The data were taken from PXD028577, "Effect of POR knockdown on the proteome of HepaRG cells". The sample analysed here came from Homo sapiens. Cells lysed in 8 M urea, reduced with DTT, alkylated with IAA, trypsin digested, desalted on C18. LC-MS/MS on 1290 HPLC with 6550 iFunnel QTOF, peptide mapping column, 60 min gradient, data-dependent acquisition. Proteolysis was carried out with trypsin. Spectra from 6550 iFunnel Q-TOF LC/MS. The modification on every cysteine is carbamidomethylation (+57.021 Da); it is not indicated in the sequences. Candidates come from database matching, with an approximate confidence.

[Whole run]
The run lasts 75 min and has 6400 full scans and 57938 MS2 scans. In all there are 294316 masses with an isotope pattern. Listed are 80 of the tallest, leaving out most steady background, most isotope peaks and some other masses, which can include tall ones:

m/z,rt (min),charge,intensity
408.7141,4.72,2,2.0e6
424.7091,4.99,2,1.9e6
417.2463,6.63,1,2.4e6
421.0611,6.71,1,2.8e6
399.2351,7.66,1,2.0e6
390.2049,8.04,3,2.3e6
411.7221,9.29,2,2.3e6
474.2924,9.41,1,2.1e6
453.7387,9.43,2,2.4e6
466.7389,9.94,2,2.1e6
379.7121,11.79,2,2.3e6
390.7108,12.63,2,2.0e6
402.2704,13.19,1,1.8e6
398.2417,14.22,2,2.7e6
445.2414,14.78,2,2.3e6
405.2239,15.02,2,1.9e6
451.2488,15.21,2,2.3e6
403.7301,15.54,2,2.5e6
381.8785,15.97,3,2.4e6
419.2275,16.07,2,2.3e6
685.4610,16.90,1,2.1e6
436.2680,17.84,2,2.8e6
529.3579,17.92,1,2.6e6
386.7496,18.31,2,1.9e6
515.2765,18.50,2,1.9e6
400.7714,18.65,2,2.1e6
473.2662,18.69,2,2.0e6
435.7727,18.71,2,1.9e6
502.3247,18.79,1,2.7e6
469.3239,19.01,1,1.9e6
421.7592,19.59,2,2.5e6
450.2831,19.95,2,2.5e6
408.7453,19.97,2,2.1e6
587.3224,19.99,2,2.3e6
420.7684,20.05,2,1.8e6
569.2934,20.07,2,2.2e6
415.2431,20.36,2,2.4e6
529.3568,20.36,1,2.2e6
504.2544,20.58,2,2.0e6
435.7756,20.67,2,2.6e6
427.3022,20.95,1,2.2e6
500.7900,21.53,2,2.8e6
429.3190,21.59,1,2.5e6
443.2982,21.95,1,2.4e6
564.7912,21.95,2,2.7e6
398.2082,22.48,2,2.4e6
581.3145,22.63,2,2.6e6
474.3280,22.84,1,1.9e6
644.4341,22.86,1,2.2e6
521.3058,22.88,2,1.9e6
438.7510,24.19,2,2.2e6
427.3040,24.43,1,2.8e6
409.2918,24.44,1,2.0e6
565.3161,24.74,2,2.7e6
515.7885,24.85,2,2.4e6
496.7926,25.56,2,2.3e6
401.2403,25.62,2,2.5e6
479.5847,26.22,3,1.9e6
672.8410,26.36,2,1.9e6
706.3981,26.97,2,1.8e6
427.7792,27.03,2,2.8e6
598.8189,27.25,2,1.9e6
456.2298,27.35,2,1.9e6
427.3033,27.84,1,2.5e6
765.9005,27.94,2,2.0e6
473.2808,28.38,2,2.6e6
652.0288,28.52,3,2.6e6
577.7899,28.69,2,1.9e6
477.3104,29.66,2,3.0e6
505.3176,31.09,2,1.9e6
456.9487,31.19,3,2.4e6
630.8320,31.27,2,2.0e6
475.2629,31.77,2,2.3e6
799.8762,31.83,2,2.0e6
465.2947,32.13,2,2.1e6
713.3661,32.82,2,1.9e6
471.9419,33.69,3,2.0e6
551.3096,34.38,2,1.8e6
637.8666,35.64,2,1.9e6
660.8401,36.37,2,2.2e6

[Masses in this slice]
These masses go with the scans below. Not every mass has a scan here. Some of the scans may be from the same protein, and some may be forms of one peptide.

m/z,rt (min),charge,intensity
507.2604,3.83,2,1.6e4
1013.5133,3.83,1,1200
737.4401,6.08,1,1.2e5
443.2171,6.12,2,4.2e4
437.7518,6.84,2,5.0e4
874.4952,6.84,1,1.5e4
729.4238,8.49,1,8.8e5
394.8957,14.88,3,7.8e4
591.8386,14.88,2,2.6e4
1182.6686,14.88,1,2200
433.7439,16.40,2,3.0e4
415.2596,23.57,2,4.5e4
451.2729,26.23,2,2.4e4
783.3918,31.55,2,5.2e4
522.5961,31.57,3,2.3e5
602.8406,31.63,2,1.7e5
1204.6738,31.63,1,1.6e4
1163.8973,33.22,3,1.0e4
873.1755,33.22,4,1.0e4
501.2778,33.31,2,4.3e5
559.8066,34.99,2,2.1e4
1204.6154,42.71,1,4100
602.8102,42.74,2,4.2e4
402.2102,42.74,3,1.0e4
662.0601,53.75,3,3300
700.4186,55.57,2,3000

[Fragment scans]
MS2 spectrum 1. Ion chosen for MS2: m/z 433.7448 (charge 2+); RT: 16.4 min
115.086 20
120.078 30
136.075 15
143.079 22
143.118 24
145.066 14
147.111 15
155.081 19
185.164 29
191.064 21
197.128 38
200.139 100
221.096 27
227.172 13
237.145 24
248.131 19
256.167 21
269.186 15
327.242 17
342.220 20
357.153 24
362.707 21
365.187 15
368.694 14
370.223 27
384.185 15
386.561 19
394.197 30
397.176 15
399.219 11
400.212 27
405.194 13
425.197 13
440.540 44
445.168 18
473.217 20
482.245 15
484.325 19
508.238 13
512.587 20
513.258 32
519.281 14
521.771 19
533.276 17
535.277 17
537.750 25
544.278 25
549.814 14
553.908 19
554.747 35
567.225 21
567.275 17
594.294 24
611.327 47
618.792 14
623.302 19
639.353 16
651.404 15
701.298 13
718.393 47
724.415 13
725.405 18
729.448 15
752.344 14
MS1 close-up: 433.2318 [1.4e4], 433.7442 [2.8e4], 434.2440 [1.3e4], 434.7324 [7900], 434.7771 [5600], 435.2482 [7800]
Fragment assignments: no ion series assigned
Proposed sequence: not identified

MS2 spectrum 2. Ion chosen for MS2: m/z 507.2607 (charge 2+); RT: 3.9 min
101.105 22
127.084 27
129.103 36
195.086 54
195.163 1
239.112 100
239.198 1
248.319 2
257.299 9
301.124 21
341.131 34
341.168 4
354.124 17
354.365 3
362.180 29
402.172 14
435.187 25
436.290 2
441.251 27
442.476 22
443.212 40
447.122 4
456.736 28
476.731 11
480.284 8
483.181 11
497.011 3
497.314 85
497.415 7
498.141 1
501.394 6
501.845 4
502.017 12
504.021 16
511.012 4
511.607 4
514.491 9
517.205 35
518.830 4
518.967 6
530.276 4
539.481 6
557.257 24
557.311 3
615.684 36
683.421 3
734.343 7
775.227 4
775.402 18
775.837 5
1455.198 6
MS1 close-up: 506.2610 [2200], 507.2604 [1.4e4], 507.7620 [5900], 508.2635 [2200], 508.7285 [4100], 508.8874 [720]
Fragment assignments:
497.314	y4
775.402	y6 +YD
456.736	y7++ +H
239.112	b2 +TH
402.172	b3 +Y
517.205	b4 +D
480.284	y4-NH3
101.105	immonium K
Proposed sequence: THYDPPRK - strong, 95%
Source protein: Heterogeneous nuclear ribonucleoprotein H (HNRNPH1, P31943) (or a close relative)

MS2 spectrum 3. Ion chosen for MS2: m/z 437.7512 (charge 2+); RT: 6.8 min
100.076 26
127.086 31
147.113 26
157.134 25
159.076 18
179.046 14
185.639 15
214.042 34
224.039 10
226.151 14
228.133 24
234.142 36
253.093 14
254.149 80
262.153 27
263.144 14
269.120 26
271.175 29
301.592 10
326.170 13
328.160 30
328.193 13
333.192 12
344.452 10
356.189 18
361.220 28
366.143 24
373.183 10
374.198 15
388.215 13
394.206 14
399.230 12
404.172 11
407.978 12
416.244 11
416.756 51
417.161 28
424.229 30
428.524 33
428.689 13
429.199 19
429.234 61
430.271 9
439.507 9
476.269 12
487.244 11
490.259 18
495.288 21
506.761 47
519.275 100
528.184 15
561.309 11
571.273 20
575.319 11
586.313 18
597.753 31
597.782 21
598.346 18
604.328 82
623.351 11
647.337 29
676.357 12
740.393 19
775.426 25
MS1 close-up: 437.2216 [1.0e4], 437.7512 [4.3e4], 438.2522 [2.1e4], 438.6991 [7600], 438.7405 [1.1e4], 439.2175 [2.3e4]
Fragment assignments:
147.113	y1 +K
234.142	y2 +S
476.269	y4 +IE
604.328	y5 +Q
775.426	y6 +K(+43.01)
388.215	y6++
271.175	b2 +VK(+43.01)
399.230	b3 +Q
586.313	y5-H2O
254.149	b2-NH3
495.288	b4-NH3
623.351	b5-H2O
356.189	b6-NH3++
429.234	prec-NH3++
Proposed sequence: VK(+43.01)QIESK - strong, 90%
Source protein: Thioredoxin (TXN, P10599)

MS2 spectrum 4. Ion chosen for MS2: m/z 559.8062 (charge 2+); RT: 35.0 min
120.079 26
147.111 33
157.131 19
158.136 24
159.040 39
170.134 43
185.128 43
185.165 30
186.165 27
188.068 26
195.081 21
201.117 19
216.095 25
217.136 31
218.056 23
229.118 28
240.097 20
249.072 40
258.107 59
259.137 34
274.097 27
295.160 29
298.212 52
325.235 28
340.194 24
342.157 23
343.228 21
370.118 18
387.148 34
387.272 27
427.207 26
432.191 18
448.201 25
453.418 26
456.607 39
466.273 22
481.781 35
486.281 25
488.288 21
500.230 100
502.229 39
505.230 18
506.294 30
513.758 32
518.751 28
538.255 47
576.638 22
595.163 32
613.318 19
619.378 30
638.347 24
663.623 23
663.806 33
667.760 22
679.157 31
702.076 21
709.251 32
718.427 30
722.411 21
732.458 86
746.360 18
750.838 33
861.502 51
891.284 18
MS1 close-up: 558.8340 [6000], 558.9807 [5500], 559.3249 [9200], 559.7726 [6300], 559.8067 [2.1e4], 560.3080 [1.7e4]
Fragment assignments:
147.111	y1 +K
619.378	y5
732.458	y6 +L
861.502	y7 +E
258.107	b2 +EQ
387.148	b3 +E
500.230	b4 +L
486.281	y8-H2O++
240.097	b2-H2O
370.118	b3-NH3
Proposed sequence: EQELKSRTK - moderate, 80%
Source protein: Titin (TTN, Q8WZ42), if the peptide is right

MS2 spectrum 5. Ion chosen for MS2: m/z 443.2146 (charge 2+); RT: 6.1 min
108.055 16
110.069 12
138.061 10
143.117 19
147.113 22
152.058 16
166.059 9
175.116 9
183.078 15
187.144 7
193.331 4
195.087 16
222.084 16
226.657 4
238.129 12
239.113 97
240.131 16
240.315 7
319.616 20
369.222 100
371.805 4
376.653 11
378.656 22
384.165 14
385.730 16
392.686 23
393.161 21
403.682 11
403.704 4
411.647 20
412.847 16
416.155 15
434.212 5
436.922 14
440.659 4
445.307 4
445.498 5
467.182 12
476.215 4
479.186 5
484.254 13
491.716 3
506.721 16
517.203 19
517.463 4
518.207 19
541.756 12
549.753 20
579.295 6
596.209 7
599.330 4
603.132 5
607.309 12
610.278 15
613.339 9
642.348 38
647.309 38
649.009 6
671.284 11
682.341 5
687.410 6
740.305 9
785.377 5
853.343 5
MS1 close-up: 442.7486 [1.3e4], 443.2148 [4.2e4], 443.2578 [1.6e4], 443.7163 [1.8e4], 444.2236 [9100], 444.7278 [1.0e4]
Against scan 2, this peptide measures about 128.09 Da lighter. Recurring here: that scan's b2 and b4. Moved by the same mass, divided by the ion's charge: that scan's y4 to 369.222 (y3 here), y6 to 647.309 (y5 here), y7++ to 392.686 (y6++ here).
Fragment assignments:
175.116	y1 +R
369.222	y3 +PP
484.254	y4 +D
647.309	y5 +Y
392.686	y6++ +H
239.113	b2 +TH
517.203	b4 +YD
384.165	b3-H2O
434.212	prec-H2O++
416.155	internal-HYD
110.069	immonium H
Proposed sequence: THYDPPR - very strong, 99%
Source protein: Heterogeneous nuclear ribonucleoprotein H (HNRNPH1, P31943) (or a close relative)

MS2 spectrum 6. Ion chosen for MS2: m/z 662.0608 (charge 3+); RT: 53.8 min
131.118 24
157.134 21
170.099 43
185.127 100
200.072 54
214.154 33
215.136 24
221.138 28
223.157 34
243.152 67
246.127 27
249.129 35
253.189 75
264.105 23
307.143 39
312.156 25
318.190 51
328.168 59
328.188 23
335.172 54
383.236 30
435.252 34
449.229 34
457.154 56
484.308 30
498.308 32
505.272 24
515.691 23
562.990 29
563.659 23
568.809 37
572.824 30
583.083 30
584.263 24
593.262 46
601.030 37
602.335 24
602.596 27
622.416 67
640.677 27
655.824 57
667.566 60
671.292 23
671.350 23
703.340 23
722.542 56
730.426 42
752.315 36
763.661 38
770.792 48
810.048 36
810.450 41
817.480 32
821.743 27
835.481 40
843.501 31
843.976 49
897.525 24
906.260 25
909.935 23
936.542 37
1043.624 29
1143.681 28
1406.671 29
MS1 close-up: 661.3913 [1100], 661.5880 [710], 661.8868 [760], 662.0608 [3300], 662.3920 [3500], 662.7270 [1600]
Fragment assignments:
383.236	y3 +HVK
843.501	y7
1043.624	y9 +LS
843.976	y15++
562.990	y15+++
185.127	b2 +LA
157.134	a2
Proposed sequence: LALCLTGLVLSLYALHVK - strong, 90%
Source protein: Vitamin K epoxide reductase complex subunit 1 (VKORC1, Q9BQB6)

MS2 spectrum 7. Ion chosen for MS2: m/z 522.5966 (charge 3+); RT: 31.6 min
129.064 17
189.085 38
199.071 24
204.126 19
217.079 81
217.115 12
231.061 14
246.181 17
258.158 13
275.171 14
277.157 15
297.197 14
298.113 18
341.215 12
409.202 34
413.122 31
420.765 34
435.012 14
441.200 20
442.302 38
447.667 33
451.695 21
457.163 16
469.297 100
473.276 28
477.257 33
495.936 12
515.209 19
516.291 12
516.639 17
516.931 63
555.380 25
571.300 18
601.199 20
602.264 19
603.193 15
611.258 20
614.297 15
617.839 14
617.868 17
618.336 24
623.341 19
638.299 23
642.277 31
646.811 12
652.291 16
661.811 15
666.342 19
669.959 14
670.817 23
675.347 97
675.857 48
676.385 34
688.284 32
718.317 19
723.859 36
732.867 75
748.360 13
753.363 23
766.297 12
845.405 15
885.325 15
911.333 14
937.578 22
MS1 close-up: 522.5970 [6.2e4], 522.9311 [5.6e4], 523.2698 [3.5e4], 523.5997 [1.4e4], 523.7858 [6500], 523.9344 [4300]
Fragment assignments:
246.181	y2 +VK
442.302	y4 +PV
555.380	y5 +L
420.765	y7++ +WV
937.578	y8 +P
469.297	y8++
617.839	y10++ +CH
675.347	y11++ +D
732.867	y12++ +D
217.079	b2 +TD
611.258	b10++
666.342	y11-H2O++
723.859	y12-H2O++
199.071	b2-H2O
447.667	b7-H2O++
602.264	b10-H2O++
189.085	a2
516.931	prec-NH3+++
231.061	internal-DD
413.122	internal-DCH
Proposed sequence: TDDCHPWVLPVVK - very strong, 99%
Source protein: Aspartate aminotransferase, cytoplasmic (GOT1, P17174)

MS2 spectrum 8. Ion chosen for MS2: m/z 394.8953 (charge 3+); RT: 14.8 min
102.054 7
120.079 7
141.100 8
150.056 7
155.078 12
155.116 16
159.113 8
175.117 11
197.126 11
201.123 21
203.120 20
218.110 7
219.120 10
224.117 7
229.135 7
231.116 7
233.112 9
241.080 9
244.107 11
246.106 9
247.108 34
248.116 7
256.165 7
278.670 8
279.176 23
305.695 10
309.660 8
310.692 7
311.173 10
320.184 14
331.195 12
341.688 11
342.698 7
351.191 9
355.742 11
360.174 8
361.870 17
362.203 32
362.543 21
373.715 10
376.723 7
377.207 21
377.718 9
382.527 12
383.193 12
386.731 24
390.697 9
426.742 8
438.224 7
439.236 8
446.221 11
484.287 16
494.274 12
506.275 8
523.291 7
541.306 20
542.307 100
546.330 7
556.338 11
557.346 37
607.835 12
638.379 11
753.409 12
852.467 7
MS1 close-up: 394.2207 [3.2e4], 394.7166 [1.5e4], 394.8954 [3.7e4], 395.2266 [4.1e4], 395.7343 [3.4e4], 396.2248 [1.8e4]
Fragment assignments:
331.195	y3 +PSK
446.221	y4 +D
542.307	y10++
361.870	y10+++
197.126	b2 +VP
638.379	b6
852.467	b8 +VD
426.742	b8++
310.692	b6-H2O++
Proposed sequence: VPVKDVVDPSK - very strong, 98%
Source protein: Filamin-B (FLNB, O75369)

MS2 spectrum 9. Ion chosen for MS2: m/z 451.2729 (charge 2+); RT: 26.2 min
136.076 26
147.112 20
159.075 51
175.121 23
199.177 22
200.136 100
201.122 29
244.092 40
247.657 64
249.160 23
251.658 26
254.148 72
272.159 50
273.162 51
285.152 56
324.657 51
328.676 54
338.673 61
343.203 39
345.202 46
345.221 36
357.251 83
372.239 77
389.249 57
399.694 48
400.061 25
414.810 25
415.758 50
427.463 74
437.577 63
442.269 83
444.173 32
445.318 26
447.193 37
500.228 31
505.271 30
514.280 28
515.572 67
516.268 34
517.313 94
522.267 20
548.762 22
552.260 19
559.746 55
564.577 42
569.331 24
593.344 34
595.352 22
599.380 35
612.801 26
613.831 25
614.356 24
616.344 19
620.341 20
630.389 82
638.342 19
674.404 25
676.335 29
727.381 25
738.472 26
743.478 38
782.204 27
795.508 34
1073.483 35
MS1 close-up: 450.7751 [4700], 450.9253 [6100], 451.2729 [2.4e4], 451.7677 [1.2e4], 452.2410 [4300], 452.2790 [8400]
Fragment assignments:
147.112	y1 +K
389.249	y3 +K(+43.01)A
517.313	y4 +Q
630.389	y5 +I
743.478	y6 +L
372.239	y6++
415.758	y7++ +S
159.075	b2 +AS
272.159	b3 +L
200.136	y2-H2O
201.122	y2-NH3
254.148	b3-H2O
442.269	prec-H2O++
Proposed sequence: ASLIQK(+43.01)AK - moderate, 80%; alternatively ASLLQLTR - very weak, 5%
Another sequence also explains some of the peaks.
Source protein: 14-3-3 protein sigma (SFN, P31947), if the peptide is right

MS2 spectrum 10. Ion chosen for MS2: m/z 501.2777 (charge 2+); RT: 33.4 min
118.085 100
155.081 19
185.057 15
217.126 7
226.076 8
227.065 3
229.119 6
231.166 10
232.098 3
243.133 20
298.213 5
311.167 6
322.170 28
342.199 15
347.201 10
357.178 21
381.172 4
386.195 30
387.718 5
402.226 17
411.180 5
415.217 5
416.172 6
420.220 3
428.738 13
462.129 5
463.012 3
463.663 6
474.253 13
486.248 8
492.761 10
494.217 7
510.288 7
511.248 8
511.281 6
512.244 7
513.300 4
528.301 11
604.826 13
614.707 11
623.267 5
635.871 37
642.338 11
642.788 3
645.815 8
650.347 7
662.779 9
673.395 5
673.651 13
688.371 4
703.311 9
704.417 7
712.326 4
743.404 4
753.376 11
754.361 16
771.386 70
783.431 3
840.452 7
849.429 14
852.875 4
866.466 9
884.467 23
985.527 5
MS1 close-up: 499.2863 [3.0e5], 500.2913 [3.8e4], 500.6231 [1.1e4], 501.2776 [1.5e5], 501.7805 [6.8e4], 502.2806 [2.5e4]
Fragment assignments:
118.085	y1 +V
231.166	y2 +L
474.253	y4 +NE
243.133	b2 +LE
415.217	b4 +AT
528.301	b5 +I
642.338	b6 +N
771.386	b7 +E
884.467	b8 +L
342.199	y3-H2O
510.288	b5-H2O
753.376	b7-H2O
754.361	b7-NH3
866.466	b8-H2O
492.761	prec-NH3++
357.178	internal-INE
Proposed sequence: LEATINELV - very strong, 99%
Source protein: Thioredoxin (TXN, P10599)

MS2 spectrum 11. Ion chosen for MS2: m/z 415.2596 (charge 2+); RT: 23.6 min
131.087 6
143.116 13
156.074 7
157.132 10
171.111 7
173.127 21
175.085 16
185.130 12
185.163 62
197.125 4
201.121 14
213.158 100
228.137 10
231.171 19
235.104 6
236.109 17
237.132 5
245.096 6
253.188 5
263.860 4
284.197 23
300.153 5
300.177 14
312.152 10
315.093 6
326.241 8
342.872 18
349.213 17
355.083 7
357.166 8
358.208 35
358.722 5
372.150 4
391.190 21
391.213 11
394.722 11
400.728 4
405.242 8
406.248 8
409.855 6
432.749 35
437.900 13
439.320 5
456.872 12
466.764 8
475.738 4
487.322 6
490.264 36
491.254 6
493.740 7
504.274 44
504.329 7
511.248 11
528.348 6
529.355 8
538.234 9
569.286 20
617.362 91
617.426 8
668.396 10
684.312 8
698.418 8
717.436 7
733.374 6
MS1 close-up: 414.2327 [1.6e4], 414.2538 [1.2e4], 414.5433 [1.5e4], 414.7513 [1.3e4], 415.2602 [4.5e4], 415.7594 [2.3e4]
Fragment assignments:
391.190	y3 +SER
504.274	y4 +L
617.362	y5 +L
358.722	y6++ +V
213.158	b2 +LV
326.241	b3 +L
439.320	b4 +L
300.177	y5-H2O++
698.418	y6-H2O
185.163	a2
406.248	prec-H2O++
Proposed sequence: LVLLSER - strong, 85%
Source protein: Epididymis-specific alpha-mannosidase (MAN2B2, Q9Y2E5)

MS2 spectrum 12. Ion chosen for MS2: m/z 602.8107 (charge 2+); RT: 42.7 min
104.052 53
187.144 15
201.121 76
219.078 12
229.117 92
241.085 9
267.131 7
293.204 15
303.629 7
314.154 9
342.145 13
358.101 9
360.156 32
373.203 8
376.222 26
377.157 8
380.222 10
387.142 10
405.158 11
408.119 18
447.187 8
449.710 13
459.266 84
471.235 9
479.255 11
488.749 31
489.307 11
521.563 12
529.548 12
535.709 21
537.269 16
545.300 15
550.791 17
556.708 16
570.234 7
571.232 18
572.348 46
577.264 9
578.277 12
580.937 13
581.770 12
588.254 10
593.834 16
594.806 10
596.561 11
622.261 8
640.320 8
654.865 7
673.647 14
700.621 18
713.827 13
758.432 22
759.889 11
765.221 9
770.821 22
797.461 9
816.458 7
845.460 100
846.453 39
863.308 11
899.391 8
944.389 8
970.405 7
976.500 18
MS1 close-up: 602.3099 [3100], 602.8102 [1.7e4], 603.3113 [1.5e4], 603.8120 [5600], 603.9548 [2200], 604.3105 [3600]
Fragment assignments:
459.266	y4
572.348	y5 +I
758.432	y6 +W
845.460	y7 +S
976.500	y8 +M
488.749	y8++
545.300	y9++ +L
229.117	b2 +DL
360.156	b3 +M
447.187	b4 +S
342.145	b3-H2O
899.391	b8-H2O
201.121	a2
219.078	internal-MS
405.158	internal-MSW
471.235	internal-WING
104.052	immonium M
Proposed sequence: DLMSWINGIR - very strong, 99%
Source protein: Spectrin alpha chain, non-erythrocytic 1 (SPTAN1, Q13813)

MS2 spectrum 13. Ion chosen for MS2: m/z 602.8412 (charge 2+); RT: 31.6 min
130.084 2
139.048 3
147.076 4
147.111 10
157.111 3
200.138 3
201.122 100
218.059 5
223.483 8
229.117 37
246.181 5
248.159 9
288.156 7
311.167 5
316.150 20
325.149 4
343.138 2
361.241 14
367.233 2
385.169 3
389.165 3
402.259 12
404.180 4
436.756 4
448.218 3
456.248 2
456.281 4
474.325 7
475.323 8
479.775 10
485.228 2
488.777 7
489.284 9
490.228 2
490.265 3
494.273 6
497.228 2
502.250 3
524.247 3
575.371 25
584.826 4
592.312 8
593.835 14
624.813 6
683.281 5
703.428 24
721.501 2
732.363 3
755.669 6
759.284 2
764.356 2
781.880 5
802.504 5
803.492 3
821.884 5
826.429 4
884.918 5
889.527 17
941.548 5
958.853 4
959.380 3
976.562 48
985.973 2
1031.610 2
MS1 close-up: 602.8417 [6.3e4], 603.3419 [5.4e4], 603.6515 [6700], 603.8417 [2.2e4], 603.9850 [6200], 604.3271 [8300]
Fragment assignments:
147.111	y1 +K
248.159	y2 +T
361.241	y3 +L
474.325	y4 +L
575.371	y5 +T
703.428	y6 +Q
802.504	y7 +V
889.527	y8 +S
976.562	y9 +S
488.777	y9++
229.117	b2 +DL
316.150	b3 +S
502.250	b5 +SV
130.084	y1-NH3
436.756	y8-NH3++
479.775	y9-H2O++
385.169	b4-H2O
826.429	b8-H2O
201.122	a2
288.156	a3
593.835	prec-H2O++
456.281	internal-QTLL
Proposed sequence: DLSSVQTLLTK - very strong, 99%
Source protein: Spectrin alpha chain, non-erythrocytic 1 (SPTAN1, Q13813)

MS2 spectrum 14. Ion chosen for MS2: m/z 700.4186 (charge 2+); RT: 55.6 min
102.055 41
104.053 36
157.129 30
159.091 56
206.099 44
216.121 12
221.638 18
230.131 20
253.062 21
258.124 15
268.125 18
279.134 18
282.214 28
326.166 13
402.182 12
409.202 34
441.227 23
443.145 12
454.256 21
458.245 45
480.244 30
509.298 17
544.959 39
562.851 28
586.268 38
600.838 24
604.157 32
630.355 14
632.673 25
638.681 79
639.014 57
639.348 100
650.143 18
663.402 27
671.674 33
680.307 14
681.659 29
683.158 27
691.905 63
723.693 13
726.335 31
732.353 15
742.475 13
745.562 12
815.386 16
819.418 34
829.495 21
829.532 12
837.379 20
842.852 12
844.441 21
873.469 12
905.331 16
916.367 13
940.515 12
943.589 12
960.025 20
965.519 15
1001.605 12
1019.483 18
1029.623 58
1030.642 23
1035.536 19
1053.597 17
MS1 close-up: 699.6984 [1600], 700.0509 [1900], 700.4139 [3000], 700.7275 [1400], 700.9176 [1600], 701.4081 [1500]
Fragment assignments:
742.475	y6
1029.623	y9 +SSL
258.124	b2 +WA
458.245	b4 +LS
562.851	y10-H2O++
230.131	a2
691.905	prec-NH3++
159.091	immonium W
Proposed sequence: WALSSLLQQLLK - strong, 90%
Source protein: E3 ubiquitin-protein ligase LRSAM1 (LRSAM1, Q6UWE0)

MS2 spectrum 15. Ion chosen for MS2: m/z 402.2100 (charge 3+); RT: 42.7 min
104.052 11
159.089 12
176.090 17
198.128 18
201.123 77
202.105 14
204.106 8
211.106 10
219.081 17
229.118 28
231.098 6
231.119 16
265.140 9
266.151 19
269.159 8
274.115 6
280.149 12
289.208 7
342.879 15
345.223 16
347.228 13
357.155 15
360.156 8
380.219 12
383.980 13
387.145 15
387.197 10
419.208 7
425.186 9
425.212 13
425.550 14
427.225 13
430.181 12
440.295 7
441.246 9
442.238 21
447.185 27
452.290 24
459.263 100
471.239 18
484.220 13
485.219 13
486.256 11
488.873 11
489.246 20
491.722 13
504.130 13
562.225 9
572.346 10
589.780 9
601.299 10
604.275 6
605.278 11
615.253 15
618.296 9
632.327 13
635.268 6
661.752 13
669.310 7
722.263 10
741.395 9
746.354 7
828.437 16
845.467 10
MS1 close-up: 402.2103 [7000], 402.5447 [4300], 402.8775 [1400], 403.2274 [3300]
Same neutral mass as scan 12, in a different charge state and at about the same time. Shared peaks include scan 12's b2, b3, b4, y4, y5 and y7.
Fragment assignments:
345.223	y3 +GIR
459.263	y4 +N
572.346	y5 +I
845.467	y7 +SW
229.118	b2 +DL
360.156	b3 +M
447.185	b4 +S
746.354	b6 +WI
442.238	y4-NH3
741.395	y6-NH3
828.437	y7-NH3
211.106	b2-H2O
615.253	b5-H2O
201.123	a2
104.052	immonium M
159.089	immonium W
Proposed sequence: DLMSWINGIR - very strong, 99%
Source protein: Spectrin alpha chain, non-erythrocytic 1 (SPTAN1, Q13813)

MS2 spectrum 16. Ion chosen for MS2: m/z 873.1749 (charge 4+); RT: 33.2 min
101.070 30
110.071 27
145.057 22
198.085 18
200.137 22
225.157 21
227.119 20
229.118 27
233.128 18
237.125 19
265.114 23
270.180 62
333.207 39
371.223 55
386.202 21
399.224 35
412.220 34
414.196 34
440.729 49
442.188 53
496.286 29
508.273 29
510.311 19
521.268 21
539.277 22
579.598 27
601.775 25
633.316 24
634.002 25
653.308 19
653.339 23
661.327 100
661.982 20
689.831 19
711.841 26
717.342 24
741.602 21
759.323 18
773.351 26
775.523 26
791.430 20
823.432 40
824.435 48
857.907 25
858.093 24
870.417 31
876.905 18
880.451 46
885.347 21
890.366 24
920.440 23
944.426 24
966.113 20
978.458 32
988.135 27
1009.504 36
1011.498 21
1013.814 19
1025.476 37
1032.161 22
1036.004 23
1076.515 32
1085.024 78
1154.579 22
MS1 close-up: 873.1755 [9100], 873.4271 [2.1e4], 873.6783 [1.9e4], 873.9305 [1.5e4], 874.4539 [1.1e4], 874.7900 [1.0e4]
Fragment assignments:
333.207	y3 +SVK
823.432	y7
412.220	y7++
880.451	y8 +G
440.729	y8++
1009.504	y9 +E
661.327	y12++ +PSQ
711.841	y13++ +T
270.180	b3 +GLV
399.224	b4 +E
496.286	b5 +P
1085.024	b21++
791.430	b8-NH3
1025.476	b20-H2O++
1076.515	b21-NH3++
414.196	internal-TPSQ
442.188	internal-PSQE
101.070	immonium Q
110.071	immonium H
Proposed sequence: GLVEPVNVVDNGDGTHTVTYTPSQEGPYMVSVK - strong, 90%
Source protein: Filamin-B (FLNB, O75369)

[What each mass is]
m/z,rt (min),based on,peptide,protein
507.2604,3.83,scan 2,THYDPPRK,HNRNPH1 (or a close relative)
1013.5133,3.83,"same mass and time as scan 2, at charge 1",THYDPPRK,HNRNPH1 (or a close relative)
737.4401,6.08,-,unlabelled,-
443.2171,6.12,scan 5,THYDPPR,HNRNPH1 (or a close relative)
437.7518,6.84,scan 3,VK(+43.01)QIESK,TXN
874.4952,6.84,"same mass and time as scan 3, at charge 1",VK(+43.01)QIESK,TXN
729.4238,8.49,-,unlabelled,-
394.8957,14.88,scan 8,VPVKDVVDPSK,FLNB
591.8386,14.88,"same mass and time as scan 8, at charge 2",VPVKDVVDPSK,FLNB
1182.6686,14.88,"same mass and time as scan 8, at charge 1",VPVKDVVDPSK,FLNB
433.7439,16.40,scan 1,unlabelled,-
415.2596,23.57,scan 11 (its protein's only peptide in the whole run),LVLLSER,MAN2B2 (rests on one peptide)
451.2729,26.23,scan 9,ASLIQK(+43.01)AK (uncertain),"SFN, if the peptide is right"
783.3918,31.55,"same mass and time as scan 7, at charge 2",TDDCHPWVLPVVK,GOT1
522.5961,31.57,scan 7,TDDCHPWVLPVVK,GOT1
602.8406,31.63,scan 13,DLSSVQTLLTK,SPTAN1
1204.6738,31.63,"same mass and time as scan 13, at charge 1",DLSSVQTLLTK,SPTAN1
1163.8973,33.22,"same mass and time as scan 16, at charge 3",GLVEPVNVVDNGDGTHTVTYTPSQEGPYMVSVK,FLNB
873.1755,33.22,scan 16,GLVEPVNVVDNGDGTHTVTYTPSQEGPYMVSVK,FLNB
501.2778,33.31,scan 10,LEATINELV,TXN
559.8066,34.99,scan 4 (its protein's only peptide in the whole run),EQELKSRTK (uncertain),"TTN, if the peptide is right (rests on one peptide)"
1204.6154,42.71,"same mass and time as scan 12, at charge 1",DLMSWINGIR,SPTAN1
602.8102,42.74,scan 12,DLMSWINGIR,SPTAN1
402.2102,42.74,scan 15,DLMSWINGIR,SPTAN1
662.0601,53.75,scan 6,LALCLTGLVLSLYALHVK,VKORC1
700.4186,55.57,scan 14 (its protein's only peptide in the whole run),WALSSLLQQLLK,LRSAM1 (rests on one peptide)

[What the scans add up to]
- Scans 2 and 5: 2 peptides of Heterogeneous nuclear ribonucleoprotein H (HNRNPH1, P31943). These scans cover residues 193-200 of its 449 residues. Each could also come from a close relative.
- Scans 3 and 10: 2 peptides of Thioredoxin (TXN, P10599). These scans cover residues 2-8 and 97-105 of its 105 residues.
- Scans 8 and 16: 2 peptides of Filamin-B (FLNB, O75369). These scans cover residues 1413-1423 and 1464-1496 of its 2602 residues.
- Scans 12, 13 and 15: 2 peptides of Spectrin alpha chain, non-erythrocytic 1 (SPTAN1, Q13813). These scans cover residues 1350-1359 and 2007-2017 of its 2472 residues.